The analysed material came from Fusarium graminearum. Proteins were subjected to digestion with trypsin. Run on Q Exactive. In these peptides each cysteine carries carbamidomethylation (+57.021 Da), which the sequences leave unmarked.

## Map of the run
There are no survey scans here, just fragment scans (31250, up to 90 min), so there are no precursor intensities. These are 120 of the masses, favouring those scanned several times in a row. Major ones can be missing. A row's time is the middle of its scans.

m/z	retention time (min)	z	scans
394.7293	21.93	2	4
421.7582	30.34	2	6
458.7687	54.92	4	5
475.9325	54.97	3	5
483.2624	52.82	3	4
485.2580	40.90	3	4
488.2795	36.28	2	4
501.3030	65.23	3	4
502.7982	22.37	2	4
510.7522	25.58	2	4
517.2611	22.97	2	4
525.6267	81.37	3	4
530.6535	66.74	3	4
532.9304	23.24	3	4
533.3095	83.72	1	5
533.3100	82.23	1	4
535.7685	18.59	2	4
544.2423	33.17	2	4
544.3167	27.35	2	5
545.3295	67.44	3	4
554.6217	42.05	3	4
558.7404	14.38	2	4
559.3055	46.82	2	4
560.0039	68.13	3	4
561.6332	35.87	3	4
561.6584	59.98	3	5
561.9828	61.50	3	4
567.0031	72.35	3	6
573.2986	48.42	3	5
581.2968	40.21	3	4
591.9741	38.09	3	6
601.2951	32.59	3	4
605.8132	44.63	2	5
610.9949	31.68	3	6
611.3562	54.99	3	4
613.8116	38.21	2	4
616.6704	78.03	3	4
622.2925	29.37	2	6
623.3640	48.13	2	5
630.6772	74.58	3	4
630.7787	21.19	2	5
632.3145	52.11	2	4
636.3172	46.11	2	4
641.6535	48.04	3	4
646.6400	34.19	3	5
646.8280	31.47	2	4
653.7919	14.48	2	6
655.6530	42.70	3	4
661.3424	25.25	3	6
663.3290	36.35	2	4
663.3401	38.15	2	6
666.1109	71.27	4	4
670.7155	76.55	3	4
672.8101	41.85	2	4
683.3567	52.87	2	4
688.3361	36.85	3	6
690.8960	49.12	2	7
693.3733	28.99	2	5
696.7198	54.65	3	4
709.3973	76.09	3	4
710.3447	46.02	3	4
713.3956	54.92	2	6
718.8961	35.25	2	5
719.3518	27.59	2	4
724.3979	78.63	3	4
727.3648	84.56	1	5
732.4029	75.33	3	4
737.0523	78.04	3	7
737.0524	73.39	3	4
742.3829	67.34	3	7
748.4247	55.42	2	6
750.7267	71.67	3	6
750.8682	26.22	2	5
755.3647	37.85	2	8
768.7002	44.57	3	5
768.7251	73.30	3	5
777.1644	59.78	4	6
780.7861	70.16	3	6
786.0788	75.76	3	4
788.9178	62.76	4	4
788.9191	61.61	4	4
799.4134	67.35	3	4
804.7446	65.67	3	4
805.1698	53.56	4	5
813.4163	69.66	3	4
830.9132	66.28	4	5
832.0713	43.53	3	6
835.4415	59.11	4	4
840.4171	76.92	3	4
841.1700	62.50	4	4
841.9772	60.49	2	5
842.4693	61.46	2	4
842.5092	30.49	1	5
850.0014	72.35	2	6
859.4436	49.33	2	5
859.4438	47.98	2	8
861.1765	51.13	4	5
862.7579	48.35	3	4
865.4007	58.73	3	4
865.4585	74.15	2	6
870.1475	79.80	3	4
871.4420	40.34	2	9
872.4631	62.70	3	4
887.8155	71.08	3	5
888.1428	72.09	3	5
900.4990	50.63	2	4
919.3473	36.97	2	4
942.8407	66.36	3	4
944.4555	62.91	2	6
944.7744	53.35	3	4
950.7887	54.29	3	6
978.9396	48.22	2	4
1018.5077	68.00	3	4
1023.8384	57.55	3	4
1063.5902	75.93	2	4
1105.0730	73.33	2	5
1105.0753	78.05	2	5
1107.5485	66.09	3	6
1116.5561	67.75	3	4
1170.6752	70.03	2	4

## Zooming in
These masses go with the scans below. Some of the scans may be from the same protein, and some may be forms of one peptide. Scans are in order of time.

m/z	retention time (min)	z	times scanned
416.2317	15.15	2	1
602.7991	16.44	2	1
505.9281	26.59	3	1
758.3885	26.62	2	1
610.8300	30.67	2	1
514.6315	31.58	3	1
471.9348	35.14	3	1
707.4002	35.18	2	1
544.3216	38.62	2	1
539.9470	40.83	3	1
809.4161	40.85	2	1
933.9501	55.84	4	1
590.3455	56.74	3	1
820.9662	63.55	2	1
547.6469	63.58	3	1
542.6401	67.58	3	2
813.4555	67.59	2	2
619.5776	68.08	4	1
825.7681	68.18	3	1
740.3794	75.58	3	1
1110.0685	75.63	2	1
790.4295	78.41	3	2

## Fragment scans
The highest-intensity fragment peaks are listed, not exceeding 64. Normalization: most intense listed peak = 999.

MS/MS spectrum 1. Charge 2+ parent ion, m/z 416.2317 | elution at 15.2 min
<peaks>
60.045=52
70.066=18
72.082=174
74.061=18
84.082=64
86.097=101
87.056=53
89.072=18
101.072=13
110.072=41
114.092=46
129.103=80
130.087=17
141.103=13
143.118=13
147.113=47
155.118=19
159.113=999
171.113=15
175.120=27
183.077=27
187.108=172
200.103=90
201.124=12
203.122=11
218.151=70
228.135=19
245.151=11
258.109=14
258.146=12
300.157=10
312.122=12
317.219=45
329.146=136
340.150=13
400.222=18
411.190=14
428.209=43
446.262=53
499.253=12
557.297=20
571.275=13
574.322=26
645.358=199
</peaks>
Peptide call: SVAQEVAK
Confidence in the match: confident
What each peak is: 60.045 is a1, 72.082 is V immonium, 84.082 is K-17 immonium, 101.072 is Q immonium, 129.103 is y1-18, 130.087 is y1-17, 143.118 is internal VA-28, 147.113 is y1, 159.113 is a2, 171.113 is internal VA, 187.108 is b2, 200.103 is internal AQ, 201.124 is y2-17, 218.151 is y2, 258.109 is internal QE, 258.146 is b3, 300.157 is internal EVA, 317.219 is y3, 329.146 is internal AQE, 446.262 is y4, 557.297 is y5-17, 574.322 is y5, 645.358 is y6

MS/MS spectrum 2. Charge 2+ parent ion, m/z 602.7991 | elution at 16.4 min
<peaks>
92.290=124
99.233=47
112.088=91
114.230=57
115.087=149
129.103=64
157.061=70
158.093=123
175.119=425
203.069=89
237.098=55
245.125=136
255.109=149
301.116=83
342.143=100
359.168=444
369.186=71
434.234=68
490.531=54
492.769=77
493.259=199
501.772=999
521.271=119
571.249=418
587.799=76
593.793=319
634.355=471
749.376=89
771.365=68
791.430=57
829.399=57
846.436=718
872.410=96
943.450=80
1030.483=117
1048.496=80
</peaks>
Peptide call: SDRPDLSTASR
Confidence in the match: confident
What each peak is: 112.088 is R-17 immonium, 158.093 is y1-17, 175.119 is y1, 203.069 is b2, 245.125 is y2-17, 342.143 is b3-17, 359.168 is b3, 369.186 is internal DRP, 434.234 is y4, 492.769 is y9-18(2+), 493.259 is y9-17(2+), 501.772 is y9(2+), 521.271 is y5, 571.249 is b5, 593.793 is precursor-18(2+), 634.355 is y6, 749.376 is y7, 771.365 is b7, 829.399 is y8-17, 846.436 is y8, 872.410 is b8, 943.450 is b9, 1030.483 is b10

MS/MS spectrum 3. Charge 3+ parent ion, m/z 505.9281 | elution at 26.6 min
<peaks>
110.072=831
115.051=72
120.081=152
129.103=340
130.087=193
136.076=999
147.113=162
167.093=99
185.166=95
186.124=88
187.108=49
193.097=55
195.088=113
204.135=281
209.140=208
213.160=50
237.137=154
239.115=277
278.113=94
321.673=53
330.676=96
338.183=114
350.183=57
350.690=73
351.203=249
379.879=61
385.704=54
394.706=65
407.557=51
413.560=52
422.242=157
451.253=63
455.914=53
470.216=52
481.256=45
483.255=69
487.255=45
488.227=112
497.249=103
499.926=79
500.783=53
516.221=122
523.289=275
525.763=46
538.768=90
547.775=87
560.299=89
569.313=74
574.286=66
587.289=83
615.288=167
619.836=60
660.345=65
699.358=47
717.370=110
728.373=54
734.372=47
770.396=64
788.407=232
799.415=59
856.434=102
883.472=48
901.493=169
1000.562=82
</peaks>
Peptide call: GGYTHVIAGHTAFGK
Confidence in the match: confident
What each peak is: 110.072 is H immonium, 115.051 is b2, 120.081 is F immonium, 129.103 is y1-18, 130.087 is y1-17, 136.076 is Y immonium, 147.113 is y1, 167.093 is internal GH-28, 185.166 is internal VI-28, 186.124 is y2-18, 187.108 is y2-17, 195.088 is internal GH, 204.135 is y2, 209.140 is internal HV-28, 213.160 is internal VI, 237.137 is internal HV, 239.115 is internal TH, 278.113 is b3, 321.673 is y6-18(2+), 330.676 is y6(2+), 338.183 is internal THV, 350.183 is y7-18(2+), 351.203 is y3, 385.704 is y8-18(2+), 394.706 is y8(2+), 413.560 is y12(3+), 422.242 is y4, 451.253 is y9(2+), 488.227 is a5, 497.249 is b10(2+), 499.926 is precursor-18(3+), 500.783 is y10(2+), 516.221 is b5, 523.289 is y5, 538.768 is b11-18(2+), 547.775 is b11(2+), 569.313 is y11(2+), 574.286 is b12-18(2+), 615.288 is b6, 619.836 is y12(2+), 660.345 is y6, 699.358 is y7-18, 717.370 is y7, 728.373 is b7, 770.396 is y8-18, 788.407 is y8, 799.415 is b8, 856.434 is b9, 883.472 is y9-18, 901.493 is y9, 1000.562 is y10

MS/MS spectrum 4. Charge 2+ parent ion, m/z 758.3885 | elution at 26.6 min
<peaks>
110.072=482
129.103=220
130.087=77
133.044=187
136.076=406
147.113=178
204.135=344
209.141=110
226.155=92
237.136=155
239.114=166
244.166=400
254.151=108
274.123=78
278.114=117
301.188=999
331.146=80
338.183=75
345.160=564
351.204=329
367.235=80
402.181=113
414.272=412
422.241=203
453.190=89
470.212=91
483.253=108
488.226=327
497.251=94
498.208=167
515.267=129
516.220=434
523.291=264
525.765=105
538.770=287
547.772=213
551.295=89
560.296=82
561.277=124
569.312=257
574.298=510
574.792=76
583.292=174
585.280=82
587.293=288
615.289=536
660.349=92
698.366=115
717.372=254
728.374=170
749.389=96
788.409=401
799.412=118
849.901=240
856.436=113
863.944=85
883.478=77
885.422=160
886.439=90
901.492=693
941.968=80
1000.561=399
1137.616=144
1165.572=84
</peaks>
Same neutral mass as scan 3, at another charge and at about the same time. Shared peaks include scan 3's y4, y5, y6, y7, y8, y9, y10 and y11(2+).
Peptide call: GGYTHVIAGHTAFGK
Confidence in the match: confident
What each peak is: 110.072 is H immonium, 129.103 is y1-18, 130.087 is y1-17, 136.076 is Y immonium, 147.113 is y1, 204.135 is y2, 209.141 is internal HV-28, 237.136 is internal HV, 239.114 is internal TH, 278.114 is b3, 338.183 is internal THV, 351.204 is y3, 402.181 is internal YTH, 422.241 is y4, 488.226 is a5, 497.251 is b10(2+), 498.208 is b5-18, 516.220 is b5, 523.291 is y5, 538.770 is b11-18(2+), 547.772 is b11(2+), 569.312 is y11(2+), 583.292 is b12(2+), 587.293 is a6, 615.289 is b6, 660.349 is y6, 717.372 is y7, 728.374 is b7, 749.389 is precursor-18(2+), 788.409 is y8, 799.412 is b8, 856.436 is b9, 883.478 is y9-18, 901.492 is y9, 1000.561 is y10, 1137.616 is y11, 1165.572 is b12

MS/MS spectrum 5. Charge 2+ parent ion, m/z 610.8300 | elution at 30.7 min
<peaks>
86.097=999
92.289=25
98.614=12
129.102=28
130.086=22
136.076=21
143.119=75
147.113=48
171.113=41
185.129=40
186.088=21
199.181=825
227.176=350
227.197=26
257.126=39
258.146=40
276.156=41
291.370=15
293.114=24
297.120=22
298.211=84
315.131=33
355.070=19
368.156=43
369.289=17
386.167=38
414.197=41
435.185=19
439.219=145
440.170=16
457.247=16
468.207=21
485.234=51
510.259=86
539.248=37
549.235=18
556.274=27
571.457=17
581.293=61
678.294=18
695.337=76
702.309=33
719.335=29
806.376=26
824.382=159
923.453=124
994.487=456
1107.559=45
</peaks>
Peptide call: IIAVENAAYEK
Confidence in the match: confident
What each peak is: 86.097 is L/I immonium, 129.102 is y1-18, 130.086 is y1-17, 136.076 is Y immonium, 143.119 is internal AV-28, 147.113 is y1, 171.113 is internal AV, 185.129 is internal IA, 186.088 is internal NA, 199.181 is a2, 227.176 is b2, 257.126 is internal NAA, 258.146 is y2-18, 276.156 is y2, 293.114 is internal YE, 297.120 is internal ENA-18, 298.211 is b3, 315.131 is internal ENA, 386.167 is internal ENAA, 414.197 is internal AVEN, 435.185 is internal AAYE, 439.219 is y3, 510.259 is y4, 581.293 is y5, 695.337 is y6, 806.376 is y7-18, 824.382 is y7, 923.453 is y8, 994.487 is y9

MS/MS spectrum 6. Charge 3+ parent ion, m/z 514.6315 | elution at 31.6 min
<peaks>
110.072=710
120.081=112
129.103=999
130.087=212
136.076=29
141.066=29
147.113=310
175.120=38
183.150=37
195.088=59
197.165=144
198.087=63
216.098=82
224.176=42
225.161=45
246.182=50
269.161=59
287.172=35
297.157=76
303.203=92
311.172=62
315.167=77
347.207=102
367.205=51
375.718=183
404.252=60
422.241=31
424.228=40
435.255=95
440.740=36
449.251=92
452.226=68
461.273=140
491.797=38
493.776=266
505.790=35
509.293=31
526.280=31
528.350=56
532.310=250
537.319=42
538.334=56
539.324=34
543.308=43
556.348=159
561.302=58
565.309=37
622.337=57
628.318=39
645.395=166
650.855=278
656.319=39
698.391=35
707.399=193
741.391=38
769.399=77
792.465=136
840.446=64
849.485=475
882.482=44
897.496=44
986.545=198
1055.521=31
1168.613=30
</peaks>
Peptide call: KLGGTVHGFIAGTGVK
Confidence in the match: confident
What each peak is: 110.072 is H immonium, 120.081 is F immonium, 129.103 is y1-18, 130.087 is y1-17, 147.113 is y1, 195.088 is internal HG, 198.087 is internal GGT-18, 216.098 is internal GGT, 224.176 is b2-18, 225.161 is b2-17, 246.182 is y2, 303.203 is y3, 315.167 is internal GGTV, 347.207 is b7(2+), 367.205 is b8-17(2+), 375.718 is b8(2+), 404.252 is y4, 440.740 is b9-17(2+), 449.251 is b9(2+), 461.273 is y5, 493.776 is y10(2+), 505.790 is b10(2+), 528.350 is a6, 532.310 is y6, 538.334 is b6-18, 539.324 is b6-17, 543.308 is y11(2+), 556.348 is b6, 645.395 is y7, 650.855 is y14(2+), 698.391 is b15(2+), 707.399 is y15(2+), 792.465 is y8, 849.485 is y9, 897.496 is b9, 986.545 is y10

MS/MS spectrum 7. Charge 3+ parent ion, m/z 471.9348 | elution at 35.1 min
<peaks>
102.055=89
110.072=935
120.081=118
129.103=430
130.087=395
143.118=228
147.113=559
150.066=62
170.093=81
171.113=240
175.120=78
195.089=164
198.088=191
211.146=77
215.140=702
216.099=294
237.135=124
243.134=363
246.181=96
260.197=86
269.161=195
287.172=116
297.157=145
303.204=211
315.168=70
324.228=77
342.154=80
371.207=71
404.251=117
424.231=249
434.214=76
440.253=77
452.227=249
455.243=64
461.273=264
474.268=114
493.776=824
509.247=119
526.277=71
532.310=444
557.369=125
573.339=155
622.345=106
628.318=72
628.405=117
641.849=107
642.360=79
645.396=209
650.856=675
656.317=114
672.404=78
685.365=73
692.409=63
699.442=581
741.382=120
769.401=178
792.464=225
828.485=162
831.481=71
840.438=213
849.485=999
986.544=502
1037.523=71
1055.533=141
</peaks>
Against scan 6, the neutral mass is about 128.09 Da lighter. Shared peaks include scan 6's y5, y6, y7, y8, y9, y10, y10(2+) and y14(2+). Shifted by that mass: that scan's b9 to 769.401 (b8 here).
Peptide call: LGGTVHGFIAGTGVK
Confidence in the match: confident
What each peak is: 110.072 is H immonium, 120.081 is F immonium, 129.103 is y1-18, 130.087 is y1-17, 143.118 is a2, 147.113 is y1, 171.113 is b2, 195.089 is internal HG, 198.088 is internal GGT-18, 216.099 is internal GGT, 237.135 is internal VH, 246.181 is y2, 303.204 is y3, 315.168 is internal GGTV, 404.251 is y4, 455.243 is internal HGFI, 461.273 is y5, 493.776 is y10(2+), 532.310 is y6, 622.345 is y13(2+), 641.849 is y14-18(2+), 645.396 is y7, 650.856 is y14(2+), 769.401 is b8, 792.464 is y8, 831.481 is y9-18, 849.485 is y9, 986.544 is y10

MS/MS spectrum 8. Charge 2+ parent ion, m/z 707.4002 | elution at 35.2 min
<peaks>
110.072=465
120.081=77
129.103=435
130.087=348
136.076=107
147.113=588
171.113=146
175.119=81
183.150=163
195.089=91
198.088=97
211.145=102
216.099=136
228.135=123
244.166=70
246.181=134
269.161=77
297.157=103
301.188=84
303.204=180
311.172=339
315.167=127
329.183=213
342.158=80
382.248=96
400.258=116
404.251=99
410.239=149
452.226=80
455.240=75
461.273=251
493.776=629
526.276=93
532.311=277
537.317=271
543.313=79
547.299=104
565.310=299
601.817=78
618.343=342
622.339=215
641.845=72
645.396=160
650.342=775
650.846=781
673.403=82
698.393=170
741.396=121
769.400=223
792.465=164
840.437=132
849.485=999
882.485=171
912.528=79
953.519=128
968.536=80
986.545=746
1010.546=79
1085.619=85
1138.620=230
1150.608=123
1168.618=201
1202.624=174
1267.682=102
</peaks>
Same neutral mass as scan 7, in a different charge state and at about the same time. Recurring here: that scan's y4, y5, y6, y7, y8, y9, y10 and y10(2+).
Peptide call: LGGTVHGFIAGTGVK
Confidence in the match: fairly confident
What each peak is: 110.072 is H immonium, 120.081 is F immonium, 129.103 is y1-18, 130.087 is y1-17, 147.113 is y1, 171.113 is b2, 195.089 is internal HG, 198.088 is internal GGT-18, 216.099 is internal GGT, 228.135 is b3, 246.181 is y2, 301.188 is a4, 303.204 is y3, 311.172 is b4-18, 315.167 is internal GGTV, 329.183 is b4, 342.158 is internal HGF, 404.251 is y4, 410.239 is b5-18, 455.240 is internal HGFI, 461.273 is y5, 493.776 is y10(2+), 532.311 is y6, 537.317 is a6, 543.313 is y11(2+), 547.299 is b6-18, 565.310 is b6, 641.845 is y14-18(2+), 645.396 is y7, 698.393 is precursor-18(2+), 769.400 is b8, 792.465 is y8, 849.485 is y9, 882.485 is b9, 953.519 is b10, 968.536 is y10-18, 986.545 is y10, 1010.546 is b11, 1085.619 is y11, 1150.608 is b13-18, 1168.618 is b13, 1267.682 is b14

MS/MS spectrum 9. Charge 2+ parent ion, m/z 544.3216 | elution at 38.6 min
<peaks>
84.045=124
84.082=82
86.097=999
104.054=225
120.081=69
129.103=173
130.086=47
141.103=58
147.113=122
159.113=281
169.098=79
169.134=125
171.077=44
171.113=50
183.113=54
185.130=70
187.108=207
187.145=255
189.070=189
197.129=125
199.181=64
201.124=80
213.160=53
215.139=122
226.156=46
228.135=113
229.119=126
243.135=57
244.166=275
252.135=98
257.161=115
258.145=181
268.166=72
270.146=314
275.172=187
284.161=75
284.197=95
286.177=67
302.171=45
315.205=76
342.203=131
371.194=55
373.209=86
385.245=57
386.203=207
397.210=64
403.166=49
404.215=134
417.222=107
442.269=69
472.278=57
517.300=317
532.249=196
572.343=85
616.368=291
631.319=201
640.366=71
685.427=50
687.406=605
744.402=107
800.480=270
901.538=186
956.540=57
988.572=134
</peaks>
Peptide call: VSTLAVLEQK
Confidence in the match: confident
What each peak is: 84.045 is E-18 immonium, 84.082 is K-17 immonium, 86.097 is L/I immonium, 129.103 is y1-18, 130.086 is y1-17, 147.113 is y1, 159.113 is a2, 169.098 is b2-18, 171.113 is internal AV, 185.130 is internal LA, 187.108 is b2, 187.145 is internal TL-28, 197.129 is internal TL-18, 213.160 is internal VL, 215.139 is internal TL, 243.135 is internal LE, 257.161 is y2-18, 258.145 is y2-17, 268.166 is internal TLA-18, 270.146 is b3-18, 275.172 is y2, 284.161 is internal STL-18, 284.197 is internal LAV, 286.177 is internal TLA, 302.171 is internal STL, 342.203 is internal VLE, 371.194 is internal LEQ, 373.209 is internal STLA, 385.245 is internal TLAV, 386.203 is y3-18, 404.215 is y3, 442.269 is y8-18(2+), 472.278 is b5, 517.300 is y4, 616.368 is y5, 687.406 is y6, 901.538 is y8, 988.572 is y9

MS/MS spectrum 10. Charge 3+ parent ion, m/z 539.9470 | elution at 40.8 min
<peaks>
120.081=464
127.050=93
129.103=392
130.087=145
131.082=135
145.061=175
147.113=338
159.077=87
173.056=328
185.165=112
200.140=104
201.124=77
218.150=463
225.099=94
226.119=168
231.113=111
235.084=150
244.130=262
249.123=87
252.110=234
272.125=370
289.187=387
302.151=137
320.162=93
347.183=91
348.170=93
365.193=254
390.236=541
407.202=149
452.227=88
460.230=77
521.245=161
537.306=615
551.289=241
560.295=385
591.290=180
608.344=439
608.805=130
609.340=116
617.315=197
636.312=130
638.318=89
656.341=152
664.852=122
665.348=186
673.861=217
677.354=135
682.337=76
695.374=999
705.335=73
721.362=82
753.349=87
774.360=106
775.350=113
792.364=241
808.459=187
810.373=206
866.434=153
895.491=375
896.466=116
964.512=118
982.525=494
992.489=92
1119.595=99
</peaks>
Peptide call: DGVLNHSSLSAFTAAK
Confidence in the match: confident
What each peak is: 120.081 is F immonium, 129.103 is y1-18, 130.087 is y1-17, 131.082 is internal SA-28, 145.061 is a2, 147.113 is y1, 159.077 is internal SA, 173.056 is b2, 200.140 is y2-18, 201.124 is y2-17, 218.150 is y2, 225.099 is internal HS, 231.113 is internal FT-18, 244.130 is a3, 249.123 is internal FT, 252.110 is internal NH, 272.125 is b3, 289.187 is y3, 302.151 is internal AFT-18, 320.162 is internal AFT, 365.193 is internal LNH, 390.236 is y4, 452.227 is internal LNHS, 537.306 is y5, 551.289 is y11-18(2+), 560.295 is y11(2+), 608.344 is y6, 608.805 is y12-17(2+), 617.315 is y12(2+), 636.312 is b6, 664.852 is y13-18(2+), 665.348 is y13-17(2+), 673.861 is y13(2+), 695.374 is y7, 705.335 is b7-18, 792.364 is b8-18, 808.459 is y8, 810.373 is b8, 895.491 is y9, 964.512 is y10-18, 982.525 is y10, 992.489 is b10-18

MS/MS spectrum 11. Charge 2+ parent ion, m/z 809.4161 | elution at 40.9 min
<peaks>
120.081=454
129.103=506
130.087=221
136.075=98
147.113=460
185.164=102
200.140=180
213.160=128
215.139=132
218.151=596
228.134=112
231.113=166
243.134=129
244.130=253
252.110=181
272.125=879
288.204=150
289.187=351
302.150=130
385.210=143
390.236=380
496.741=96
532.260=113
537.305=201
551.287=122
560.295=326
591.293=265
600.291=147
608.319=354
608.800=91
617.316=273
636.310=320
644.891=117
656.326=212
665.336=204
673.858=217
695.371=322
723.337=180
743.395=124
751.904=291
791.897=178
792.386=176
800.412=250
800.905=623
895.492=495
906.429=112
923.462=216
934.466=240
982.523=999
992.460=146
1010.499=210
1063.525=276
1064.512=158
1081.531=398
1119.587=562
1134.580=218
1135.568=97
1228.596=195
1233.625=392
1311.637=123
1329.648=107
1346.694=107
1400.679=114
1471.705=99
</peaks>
The same neutral mass as scan 10, in a different charge state and at about the same time. Recurring here: that scan's y4, y5, y7, y9, y10, y11(2+), y12(2+) and y13(2+).
Peptide call: DGVLNHSSLSAFTAAK
Confidence in the match: confident
What each peak is: 120.081 is F immonium, 129.103 is y1-18, 130.087 is y1-17, 147.113 is y1, 185.164 is internal VL-28, 200.140 is y2-18, 213.160 is internal VL, 218.151 is y2, 228.134 is internal LN, 244.130 is a3, 252.110 is internal NH, 272.125 is b3, 289.187 is y3, 385.210 is b4, 390.236 is y4, 496.741 is b10-18(2+), 532.260 is b11-18(2+), 537.305 is y5, 551.287 is y11-18(2+), 560.295 is y11(2+), 608.319 is a6, 608.800 is y12-17(2+), 617.316 is y12(2+), 636.310 is b6, 656.326 is b13-18(2+), 673.858 is y13(2+), 695.371 is y7, 723.337 is b7, 743.395 is y15-17(2+), 751.904 is y15(2+), 800.412 is precursor-18(2+), 800.905 is precursor-17(2+), 895.492 is y9, 906.429 is b9-17, 923.462 is b9, 982.523 is y10, 1010.499 is b10, 1063.525 is b11-18, 1064.512 is b11-17, 1081.531 is b11, 1119.587 is y11, 1228.596 is b12, 1233.625 is y12, 1311.637 is b13-18, 1329.648 is b13, 1400.679 is b14

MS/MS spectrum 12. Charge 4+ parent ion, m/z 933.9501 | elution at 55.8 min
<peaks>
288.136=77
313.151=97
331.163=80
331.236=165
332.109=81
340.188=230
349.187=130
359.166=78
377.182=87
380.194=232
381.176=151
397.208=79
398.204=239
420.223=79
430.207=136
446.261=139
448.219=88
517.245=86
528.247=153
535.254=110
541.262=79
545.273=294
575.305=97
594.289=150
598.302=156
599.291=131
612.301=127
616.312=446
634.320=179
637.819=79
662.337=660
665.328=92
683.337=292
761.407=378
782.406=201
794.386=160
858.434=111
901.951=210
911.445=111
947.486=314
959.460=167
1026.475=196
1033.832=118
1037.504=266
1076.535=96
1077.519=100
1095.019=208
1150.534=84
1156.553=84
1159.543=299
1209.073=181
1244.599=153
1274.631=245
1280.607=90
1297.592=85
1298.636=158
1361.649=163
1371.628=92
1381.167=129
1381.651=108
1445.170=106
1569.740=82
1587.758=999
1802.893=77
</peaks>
Peptide call: GTAFASVPLEGGSAAVEDGVDSKPESPTEWVSEDLAK
Confidence in the match: confident
What each peak is: 313.151 is internal DSK-18, 331.163 is internal DSK, 331.236 is y3, 332.109 is internal SED, 340.188 is internal PLE, 349.187 is a4, 377.182 is b4, 397.208 is internal PLEG, 420.223 is a5, 430.207 is b5-18, 446.261 is y4, 448.219 is b5, 517.245 is b6-18, 535.254 is b6, 541.262 is internal PLEGGS, 575.305 is y5, 616.312 is b7-18, 634.320 is b7, 637.819 is y11(2+), 662.337 is y6, 761.407 is y7, 794.386 is y14(2+), 858.434 is y15(2+), 901.951 is y16(2+), 947.486 is y8, 959.460 is y17(2+), 1033.832 is y30(3+), 1037.504 is y19(2+), 1076.535 is y9, 1095.019 is y20(2+), 1150.534 is y21-18(2+), 1159.543 is y21(2+), 1209.073 is y22(2+), 1244.599 is y23(2+), 1274.631 is y11, 1298.636 is b15-18, 1361.649 is y12, 1445.170 is y28(2+), 1569.740 is y14-18, 1587.758 is y14, 1802.893 is y16

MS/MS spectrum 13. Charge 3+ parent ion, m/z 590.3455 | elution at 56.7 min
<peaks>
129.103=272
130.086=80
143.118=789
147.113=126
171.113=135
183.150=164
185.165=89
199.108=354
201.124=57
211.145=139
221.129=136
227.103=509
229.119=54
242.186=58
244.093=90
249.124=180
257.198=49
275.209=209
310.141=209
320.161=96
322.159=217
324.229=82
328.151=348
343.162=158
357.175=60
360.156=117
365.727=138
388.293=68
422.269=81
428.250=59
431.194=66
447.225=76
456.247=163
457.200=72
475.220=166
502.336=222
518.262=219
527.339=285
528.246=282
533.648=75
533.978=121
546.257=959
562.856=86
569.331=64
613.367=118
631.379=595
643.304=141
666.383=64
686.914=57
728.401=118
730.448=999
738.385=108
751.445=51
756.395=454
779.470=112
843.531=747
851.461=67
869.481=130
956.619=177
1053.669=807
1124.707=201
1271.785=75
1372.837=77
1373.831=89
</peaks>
Peptide call: GLPETFAPLLVENIKK
Confidence in the match: confident
What each peak is: 129.103 is y1-18, 130.086 is y1-17, 143.118 is a2, 147.113 is y1, 171.113 is b2, 183.150 is internal LP-28, 199.108 is internal PE-28, 201.124 is internal VE-28, 211.145 is internal LP, 221.129 is internal TF-28, 227.103 is internal PE, 229.119 is internal VE, 242.186 is internal IK, 244.093 is internal EN, 249.124 is internal TF, 257.198 is y2-18, 275.209 is y2, 310.141 is internal PET-18, 320.161 is internal TFA, 324.229 is internal PLL, 328.151 is internal PET, 343.162 is internal VEN, 357.175 is internal ENI, 365.727 is y6(2+), 388.293 is y3, 422.269 is y7(2+), 456.247 is internal LVEN, 475.220 is internal PETF, 502.336 is y4, 527.339 is y9(2+), 533.648 is y14(3+), 533.978 is y14(3+) 13C, 546.257 is internal PETFA, 562.856 is y10(2+), 613.367 is y5-18, 631.379 is y5, 666.383 is internal PLLVEN, 686.914 is y12(2+), 730.448 is y6, 843.531 is y7, 956.619 is y8, 1053.669 is y9, 1124.707 is y10, 1271.785 is y11

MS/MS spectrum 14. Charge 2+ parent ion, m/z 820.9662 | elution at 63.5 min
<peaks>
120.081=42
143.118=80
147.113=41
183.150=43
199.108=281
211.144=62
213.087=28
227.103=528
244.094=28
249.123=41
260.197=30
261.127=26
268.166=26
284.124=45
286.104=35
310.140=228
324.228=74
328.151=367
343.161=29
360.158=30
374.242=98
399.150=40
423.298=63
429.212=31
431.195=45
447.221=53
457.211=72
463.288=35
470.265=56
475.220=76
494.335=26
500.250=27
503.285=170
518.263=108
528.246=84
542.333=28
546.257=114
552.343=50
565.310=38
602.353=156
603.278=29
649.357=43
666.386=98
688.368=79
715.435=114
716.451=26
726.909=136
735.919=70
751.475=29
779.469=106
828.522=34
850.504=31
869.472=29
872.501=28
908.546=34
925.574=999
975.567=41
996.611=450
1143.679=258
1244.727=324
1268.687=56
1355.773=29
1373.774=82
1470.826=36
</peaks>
Relative to scan 13, the neutral mass is about 128.10 Da lighter. Recurring here: that scan's y1. Moved by the same mass: that scan's y3 to 260.197 (y2 here), y4 to 374.242 (y3 here), y5 to 503.285 (y4 here), y6 to 602.353 (y5 here), y7 to 715.435 (y6 here).
Peptide call: GLPETFAPLLVENIK
Confidence in the match: confident
What each peak is: 120.081 is F immonium, 143.118 is a2, 147.113 is y1, 183.150 is internal LP-28, 199.108 is internal PE-28, 211.144 is internal LP, 227.103 is internal PE, 244.094 is internal EN, 249.123 is internal TF, 260.197 is y2, 268.166 is b3, 310.140 is internal PET-18, 324.228 is internal PLL, 328.151 is internal PET, 343.161 is internal VEN, 374.242 is y3, 423.298 is internal PLLV, 463.288 is y8(2+), 475.220 is internal PETF, 503.285 is y4, 546.257 is internal PETFA, 552.343 is internal PLLVE, 602.353 is y5, 666.386 is internal PLLVEN, 715.435 is y6, 726.909 is y13-18(2+), 735.919 is y13(2+), 828.522 is y7, 908.546 is y8-17, 925.574 is y8, 996.611 is y9, 1143.679 is y10, 1244.727 is y11, 1355.773 is y12-18, 1373.774 is y12, 1470.826 is y13

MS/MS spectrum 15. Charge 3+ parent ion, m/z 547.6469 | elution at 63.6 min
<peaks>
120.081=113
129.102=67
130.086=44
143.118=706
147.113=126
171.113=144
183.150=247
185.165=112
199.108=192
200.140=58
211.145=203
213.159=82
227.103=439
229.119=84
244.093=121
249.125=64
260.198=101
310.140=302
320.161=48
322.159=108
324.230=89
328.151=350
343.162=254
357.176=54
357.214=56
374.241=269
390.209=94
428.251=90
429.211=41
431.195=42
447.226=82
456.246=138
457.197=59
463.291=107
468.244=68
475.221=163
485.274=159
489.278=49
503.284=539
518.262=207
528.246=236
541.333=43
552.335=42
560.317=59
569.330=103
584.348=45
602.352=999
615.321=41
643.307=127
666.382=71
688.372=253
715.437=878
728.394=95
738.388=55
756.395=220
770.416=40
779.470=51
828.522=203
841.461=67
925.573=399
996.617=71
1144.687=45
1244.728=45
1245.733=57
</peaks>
Same neutral mass as scan 14, in a different charge state and at about the same time. The peaks in common include that scan's y4, y5, y6, y7, y8, y8(2+), y9 and y11.
Peptide call: GLPETFAPLLVENIK
Confidence in the match: confident
What each peak is: 120.081 is F immonium, 129.102 is y1-18, 130.086 is y1-17, 143.118 is a2, 147.113 is y1, 171.113 is b2, 183.150 is internal LP-28, 185.165 is internal LV-28, 199.108 is internal PE-28, 211.145 is internal LP, 213.159 is internal LV, 227.103 is internal PE, 229.119 is internal VE, 244.093 is internal EN, 249.125 is internal TF, 260.198 is y2, 310.140 is internal PET-18, 320.161 is internal TFA, 324.230 is internal PLL, 328.151 is internal PET, 343.162 is internal VEN, 357.176 is internal ENI, 357.214 is y3-17, 374.241 is y3, 456.246 is internal LVEN, 463.291 is y8(2+), 475.221 is internal PETF, 485.274 is y4-18, 503.284 is y4, 584.348 is y5-18, 602.352 is y5, 643.307 is internal PETFAP, 666.382 is internal PLLVEN, 715.437 is y6, 828.522 is y7, 925.573 is y8, 996.617 is y9, 1244.728 is y11, 1245.733 is y11 13C

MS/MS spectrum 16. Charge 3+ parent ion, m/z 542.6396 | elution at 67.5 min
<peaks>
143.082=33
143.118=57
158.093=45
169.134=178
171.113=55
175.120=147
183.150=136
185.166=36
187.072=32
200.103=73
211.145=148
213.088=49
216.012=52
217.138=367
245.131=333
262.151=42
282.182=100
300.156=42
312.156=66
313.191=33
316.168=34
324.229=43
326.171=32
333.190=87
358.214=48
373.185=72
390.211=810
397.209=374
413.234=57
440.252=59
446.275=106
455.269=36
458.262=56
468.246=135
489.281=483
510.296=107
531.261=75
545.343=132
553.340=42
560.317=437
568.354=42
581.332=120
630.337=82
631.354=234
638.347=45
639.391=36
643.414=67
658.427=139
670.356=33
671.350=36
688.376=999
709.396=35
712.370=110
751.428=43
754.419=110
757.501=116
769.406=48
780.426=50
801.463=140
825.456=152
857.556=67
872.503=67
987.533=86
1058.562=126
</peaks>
Peptide call: IMLPLADALGAAVGASR
Confidence in the match: confident
What each peak is: 143.082 is internal AA, 143.118 is internal LG-28, 158.093 is y1-17, 171.113 is internal LG, 175.120 is y1, 183.150 is internal LP-28, 187.072 is internal AD, 200.103 is internal GAA, 211.145 is internal LP, 217.138 is a2, 245.131 is b2, 262.151 is y2, 282.182 is internal PLA, 300.156 is internal LAD, 313.191 is internal ALGA, 324.229 is internal LPL, 333.190 is y3, 358.214 is b3, 373.185 is y4-17, 390.211 is y4, 397.209 is internal PLAD, 455.269 is b4, 468.246 is internal PLADA, 489.281 is y5, 560.317 is y6, 568.354 is b5, 581.332 is internal PLADAL, 631.354 is y7, 639.391 is b6, 671.350 is y8-17, 688.376 is y8, 754.419 is b7, 801.463 is y9, 825.456 is b8, 872.503 is y10, 987.533 is y11, 1058.562 is y12

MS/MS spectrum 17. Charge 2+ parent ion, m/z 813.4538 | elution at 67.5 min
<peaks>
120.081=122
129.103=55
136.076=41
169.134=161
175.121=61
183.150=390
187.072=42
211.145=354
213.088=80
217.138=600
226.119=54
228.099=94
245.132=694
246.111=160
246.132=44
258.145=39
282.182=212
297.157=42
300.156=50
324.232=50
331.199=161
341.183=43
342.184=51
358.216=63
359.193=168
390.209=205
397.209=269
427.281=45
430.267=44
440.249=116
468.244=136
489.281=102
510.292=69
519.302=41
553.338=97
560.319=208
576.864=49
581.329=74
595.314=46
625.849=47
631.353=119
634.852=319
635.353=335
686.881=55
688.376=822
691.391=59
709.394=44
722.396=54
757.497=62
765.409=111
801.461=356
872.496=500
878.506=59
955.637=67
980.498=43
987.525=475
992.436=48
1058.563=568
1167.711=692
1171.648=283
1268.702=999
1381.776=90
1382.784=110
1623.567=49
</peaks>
The same neutral mass as scan 16, in a different charge state and at about the same time. Recurring here: scan 16's y5, y6, y7, y8, y9, y10, y11 and y12.
Peptide call: IMLPLADALGAAVGASR
Confidence in the match: confident
What each peak is: 175.121 is y1, 183.150 is internal LP-28, 187.072 is internal AD, 211.145 is internal LP, 217.138 is a2, 245.132 is b2, 282.182 is internal PLA, 300.156 is internal LAD, 342.184 is internal MLP, 358.216 is b3, 390.209 is y4, 397.209 is internal PLAD, 468.244 is internal PLADA, 489.281 is y5, 560.319 is y6, 581.329 is internal PLADAL, 625.849 is y14-18(2+), 631.353 is y7, 634.852 is y14(2+), 635.353 is y14(2+) 13C, 688.376 is y8, 691.391 is y15(2+), 801.461 is y9, 872.496 is y10, 987.525 is y11, 1058.563 is y12, 1171.648 is y13, 1268.702 is y14, 1381.776 is y15, 1382.784 is y15 13C

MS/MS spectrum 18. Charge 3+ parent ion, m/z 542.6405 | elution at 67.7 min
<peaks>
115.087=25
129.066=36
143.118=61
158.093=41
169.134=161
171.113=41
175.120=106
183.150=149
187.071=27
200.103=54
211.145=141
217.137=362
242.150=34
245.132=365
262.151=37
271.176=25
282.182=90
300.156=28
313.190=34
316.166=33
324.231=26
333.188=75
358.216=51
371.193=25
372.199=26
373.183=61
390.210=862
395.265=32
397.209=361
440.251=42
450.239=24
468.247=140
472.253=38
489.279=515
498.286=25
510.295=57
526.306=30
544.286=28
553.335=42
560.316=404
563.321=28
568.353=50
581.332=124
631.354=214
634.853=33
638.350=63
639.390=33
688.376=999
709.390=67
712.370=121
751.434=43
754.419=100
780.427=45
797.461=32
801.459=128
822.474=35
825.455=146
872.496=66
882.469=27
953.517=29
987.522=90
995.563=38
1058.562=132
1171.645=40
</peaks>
The same precursor as scan 16 and at about the same time. The peaks in common include scan 16's y5, y6, y7, y8, y9, y10, y11 and y12.
Peptide call: IMLPLADALGAAVGASR
Confidence in the match: confident
What each peak is: 129.066 is internal GA, 143.118 is internal LG-28, 158.093 is y1-17, 171.113 is internal LG, 175.120 is y1, 183.150 is internal LP-28, 187.071 is internal AD, 200.103 is internal GAA, 211.145 is internal LP, 217.137 is a2, 242.150 is internal ALG, 245.132 is b2, 262.151 is y2, 282.182 is internal PLA, 300.156 is internal LAD, 313.190 is internal ALGA, 316.166 is y3-17, 324.231 is internal LPL, 333.188 is y3, 358.216 is b3, 371.193 is internal LADA, 372.199 is y4-18, 373.183 is y4-17, 390.210 is y4, 395.265 is internal LPLA, 397.209 is internal PLAD, 468.247 is internal PLADA, 472.253 is y5-17, 489.279 is y5, 560.316 is y6, 568.353 is b5, 581.332 is internal PLADAL, 631.354 is y7, 634.853 is y14(2+), 639.390 is b6, 688.376 is y8, 754.419 is b7, 797.461 is a8, 801.459 is y9, 825.455 is b8, 872.496 is y10, 987.522 is y11, 995.563 is b10, 1058.562 is y12, 1171.645 is y13

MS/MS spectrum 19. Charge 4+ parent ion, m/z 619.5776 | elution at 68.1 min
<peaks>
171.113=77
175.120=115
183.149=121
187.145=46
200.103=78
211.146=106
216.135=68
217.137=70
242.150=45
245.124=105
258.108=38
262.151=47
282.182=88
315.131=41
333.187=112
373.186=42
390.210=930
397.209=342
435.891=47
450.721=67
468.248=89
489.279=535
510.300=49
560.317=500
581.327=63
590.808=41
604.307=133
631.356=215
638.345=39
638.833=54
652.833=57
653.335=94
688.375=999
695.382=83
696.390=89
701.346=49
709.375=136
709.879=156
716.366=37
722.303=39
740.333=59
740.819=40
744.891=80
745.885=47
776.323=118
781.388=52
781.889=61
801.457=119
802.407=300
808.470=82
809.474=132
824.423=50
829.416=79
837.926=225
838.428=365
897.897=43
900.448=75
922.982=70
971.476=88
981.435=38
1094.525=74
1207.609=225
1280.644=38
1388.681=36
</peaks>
Relative to scan 18, the neutral mass is about 849.38 Da heavier. The peaks in common include scan 18's y2, y3, y4, y5, y6, y7, y8 and y9. Moved by the same mass: scan 18's b2 to 1094.525 (b9 here), b3 to 1207.609 (b10 here).
Peptide call: SKEDFDKIMLPLADALGAAVGASR
Confidence in the match: confident
What each peak is: 171.113 is internal LG, 175.120 is y1, 183.149 is internal LP-28, 200.103 is internal GAA, 211.146 is internal LP, 216.135 is b2, 242.150 is internal ALG, 245.124 is y2-17, 258.108 is internal ADA, 262.151 is y2, 282.182 is internal PLA, 333.187 is y3, 373.186 is y4-17, 390.210 is y4, 397.209 is internal PLAD, 468.248 is internal PLADA, 489.279 is y5, 560.317 is y6, 581.327 is internal PLADAL, 604.307 is b10(2+), 631.356 is y7, 652.833 is b11(2+), 688.375 is y8, 709.375 is b12(2+), 709.879 is b12(2+) 13C, 722.303 is b6, 744.891 is b13(2+), 801.457 is y9, 802.407 is b14(2+), 829.416 is b15-17(2+), 837.926 is b15(2+), 838.428 is b15(2+) 13C, 922.982 is b17(2+), 1094.525 is b9, 1207.609 is b10

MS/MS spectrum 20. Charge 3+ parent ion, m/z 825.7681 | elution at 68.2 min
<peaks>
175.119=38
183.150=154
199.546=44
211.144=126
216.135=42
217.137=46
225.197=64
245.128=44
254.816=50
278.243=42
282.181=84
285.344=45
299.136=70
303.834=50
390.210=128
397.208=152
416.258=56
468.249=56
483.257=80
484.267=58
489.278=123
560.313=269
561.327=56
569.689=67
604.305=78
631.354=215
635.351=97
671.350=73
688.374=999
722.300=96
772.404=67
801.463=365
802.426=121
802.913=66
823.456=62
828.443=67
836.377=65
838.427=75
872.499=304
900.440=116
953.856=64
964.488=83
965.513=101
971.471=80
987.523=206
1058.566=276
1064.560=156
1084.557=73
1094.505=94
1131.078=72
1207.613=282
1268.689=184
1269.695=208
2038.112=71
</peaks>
Same neutral mass as scan 19, in a different charge state and at about the same time. Recurring here: scan 19's b10(2+), y1, y4, y5, y6, y7, y8 and y9.
Peptide call: SKEDFDKIMLPLADALGAAVGASR
Confidence in the match: confident
What each peak is: 175.119 is y1, 183.150 is internal LP-28, 211.144 is internal LP, 216.135 is b2, 245.128 is y2-17, 282.181 is internal PLA, 390.210 is y4, 397.208 is internal PLAD, 468.249 is internal PLADA, 489.278 is y5, 560.313 is y6, 604.305 is b10(2+), 631.354 is y7, 671.350 is y8-17, 688.374 is y8, 722.300 is b6, 801.463 is y9, 872.499 is y10, 987.523 is y11, 1058.566 is y12, 1207.613 is b10, 1268.689 is y14, 1269.695 is y14 13C

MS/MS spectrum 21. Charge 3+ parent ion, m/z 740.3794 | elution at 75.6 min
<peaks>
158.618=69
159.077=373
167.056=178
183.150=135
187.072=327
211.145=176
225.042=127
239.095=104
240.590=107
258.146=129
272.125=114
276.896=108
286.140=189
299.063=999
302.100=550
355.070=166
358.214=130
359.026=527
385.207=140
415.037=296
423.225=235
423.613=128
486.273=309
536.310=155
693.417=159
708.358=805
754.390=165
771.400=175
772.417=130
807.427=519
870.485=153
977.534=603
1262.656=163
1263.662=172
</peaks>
Peptide call: DADAPIFQVADVGLVGDLFEK
Confidence in the match: fairly confident
What each peak is: 159.077 is a2, 183.150 is internal PI-28, 187.072 is b2, 211.145 is internal PI, 258.146 is y2-18, 272.125 is internal DVG, 286.140 is internal VAD, 302.100 is b3, 358.214 is internal PIF, 385.207 is internal VADV, 423.225 is y3, 486.273 is internal PIFQ, 536.310 is y4, 708.358 is y6, 807.427 is y7, 977.534 is y9, 1262.656 is y12, 1263.662 is y12 13C

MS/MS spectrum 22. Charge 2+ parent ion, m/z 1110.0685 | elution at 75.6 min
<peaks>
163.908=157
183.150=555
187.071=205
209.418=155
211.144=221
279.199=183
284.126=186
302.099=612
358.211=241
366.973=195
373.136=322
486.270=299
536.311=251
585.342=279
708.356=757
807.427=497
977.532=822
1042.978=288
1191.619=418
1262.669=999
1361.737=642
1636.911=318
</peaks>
The same neutral mass as scan 21, in a different charge state and at about the same time. Recurring here: that scan's b2, b3, y4, y6, y7, y9 and y12.
Peptide call: DADAPIFQVADVGLVGDLFEK
Confidence in the match: confident
What each peak is: 183.150 is internal PI-28, 187.071 is b2, 211.144 is internal PI, 284.126 is internal DAP, 302.099 is b3, 358.211 is internal PIF, 373.136 is b4, 486.270 is internal PIFQ, 536.311 is y4, 585.342 is internal PIFQV, 708.356 is y6, 807.427 is y7, 977.532 is y9, 1191.619 is y11, 1262.669 is y12, 1361.737 is y13

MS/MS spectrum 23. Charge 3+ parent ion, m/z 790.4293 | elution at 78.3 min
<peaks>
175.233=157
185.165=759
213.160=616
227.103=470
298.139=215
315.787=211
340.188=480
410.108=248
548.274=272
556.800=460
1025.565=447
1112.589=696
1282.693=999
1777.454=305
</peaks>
Peptide call: VIAPELYMAVGISGAIQHLAGMK
Confidence in the match: tentative
What each peak is: 185.165 is a2, 213.160 is b2, 227.103 is internal PE, 298.139 is internal APE, 340.188 is internal PEL, 556.800 is y11(2+), 1025.565 is y10, 1112.589 is y11, 1282.693 is y13

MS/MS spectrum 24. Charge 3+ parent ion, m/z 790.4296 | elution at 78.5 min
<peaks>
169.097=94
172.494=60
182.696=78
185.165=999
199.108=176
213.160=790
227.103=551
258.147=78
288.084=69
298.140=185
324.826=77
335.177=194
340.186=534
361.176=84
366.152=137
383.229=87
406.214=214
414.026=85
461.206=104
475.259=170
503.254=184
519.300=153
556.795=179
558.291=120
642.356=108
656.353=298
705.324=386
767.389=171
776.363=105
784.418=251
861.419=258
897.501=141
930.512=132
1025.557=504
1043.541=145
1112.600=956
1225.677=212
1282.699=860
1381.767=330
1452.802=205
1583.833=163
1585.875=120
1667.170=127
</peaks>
Peptide call: VIAPELYMAVGISGAIQHLAGMK
Confidence in the match: confident
What each peak is: 169.097 is internal AP, 185.165 is a2, 199.108 is internal PE-28, 213.160 is b2, 227.103 is internal PE, 258.147 is internal GIS, 298.140 is internal APE, 335.177 is y3, 340.186 is internal PEL, 366.152 is internal YMA, 406.214 is y4, 503.254 is internal PELY, 519.300 is y5, 556.795 is y11(2+), 656.353 is y6, 767.389 is y7-17, 784.418 is y7, 897.501 is y8, 930.512 is y18(2+), 1025.557 is y10, 1043.541 is y20(2+), 1112.600 is y11, 1225.677 is y12, 1282.699 is y13, 1381.767 is y14, 1452.802 is y15, 1583.833 is y16, 1585.875 is b16

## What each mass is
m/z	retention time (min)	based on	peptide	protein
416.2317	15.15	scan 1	SVAQEVAK	Probable electron transfer flavoprotein subunit alpha (A0A2H3HMG7)
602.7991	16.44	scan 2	SDRPDLSTASR	Probable electron transfer flavoprotein subunit alpha (A0A2H3HMG7)
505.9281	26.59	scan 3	GGYTHVIAGHTAFGK	Probable electron transfer flavoprotein subunit alpha (A0A2H3HMG7)
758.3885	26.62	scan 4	GGYTHVIAGHTAFGK	Probable electron transfer flavoprotein subunit alpha (A0A2H3HMG7)
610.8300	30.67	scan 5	IIAVENAAYEK	Probable electron transfer flavoprotein subunit alpha (A0A2H3HMG7)
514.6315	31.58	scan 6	KLGGTVHGFIAGTGVK	Probable electron transfer flavoprotein subunit alpha (A0A2H3HMG7)
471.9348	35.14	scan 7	LGGTVHGFIAGTGVK	Probable electron transfer flavoprotein subunit alpha (A0A2H3HMG7)
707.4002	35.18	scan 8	LGGTVHGFIAGTGVK	Probable electron transfer flavoprotein subunit alpha (A0A2H3HMG7)
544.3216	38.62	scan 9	VSTLAVLEQK	Probable electron transfer flavoprotein subunit alpha (A0A2H3HMG7)
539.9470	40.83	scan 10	DGVLNHSSLSAFTAAK	Probable electron transfer flavoprotein subunit alpha (A0A2H3HMG7)
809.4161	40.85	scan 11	DGVLNHSSLSAFTAAK	Probable electron transfer flavoprotein subunit alpha (A0A2H3HMG7)
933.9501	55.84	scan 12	GTAFASVPLEGGSAAVEDGVDSKPESPTEWVSEDLAK	Probable electron transfer flavoprotein subunit alpha (A0A2H3HMG7)
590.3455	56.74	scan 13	GLPETFAPLLVENIKK	Probable electron transfer flavoprotein subunit alpha (A0A2H3HMG7)
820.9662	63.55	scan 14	GLPETFAPLLVENIK	Probable electron transfer flavoprotein subunit alpha (A0A2H3HMG7)
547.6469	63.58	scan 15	GLPETFAPLLVENIK	Probable electron transfer flavoprotein subunit alpha (A0A2H3HMG7)
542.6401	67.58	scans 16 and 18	IMLPLADALGAAVGASR	Probable electron transfer flavoprotein subunit alpha (A0A2H3HMG7)
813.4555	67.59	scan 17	IMLPLADALGAAVGASR	Probable electron transfer flavoprotein subunit alpha (A0A2H3HMG7)
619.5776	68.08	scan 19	SKEDFDKIMLPLADALGAAVGASR	Probable electron transfer flavoprotein subunit alpha (A0A2H3HMG7)
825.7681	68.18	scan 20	SKEDFDKIMLPLADALGAAVGASR	Probable electron transfer flavoprotein subunit alpha (A0A2H3HMG7)
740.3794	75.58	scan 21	DADAPIFQVADVGLVGDLFEK	Probable electron transfer flavoprotein subunit alpha (A0A2H3HMG7)
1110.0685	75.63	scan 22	DADAPIFQVADVGLVGDLFEK	Probable electron transfer flavoprotein subunit alpha (A0A2H3HMG7)
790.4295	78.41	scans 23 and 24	VIAPELYMAVGISGAIQHLAGMK	Probable electron transfer flavoprotein subunit alpha (A0A2H3HMG7)

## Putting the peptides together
- Scans 1, 2, 3, 4, 5, 6, 7, 8, 9, 10, 11, 12, 13, 14, 15, 16, 17, 18, 19, 20, 21, 22 and 24: 15 peptides of Probable electron transfer flavoprotein subunit alpha (FUG_LOCUS511957, A0A2H3HMG7, Gibberella zeae). These scans cover residues 33-82, 89-130, 183-230, 240-263, 283-305 and 316-336 of its 347 residues. Scan 23 may belong here too.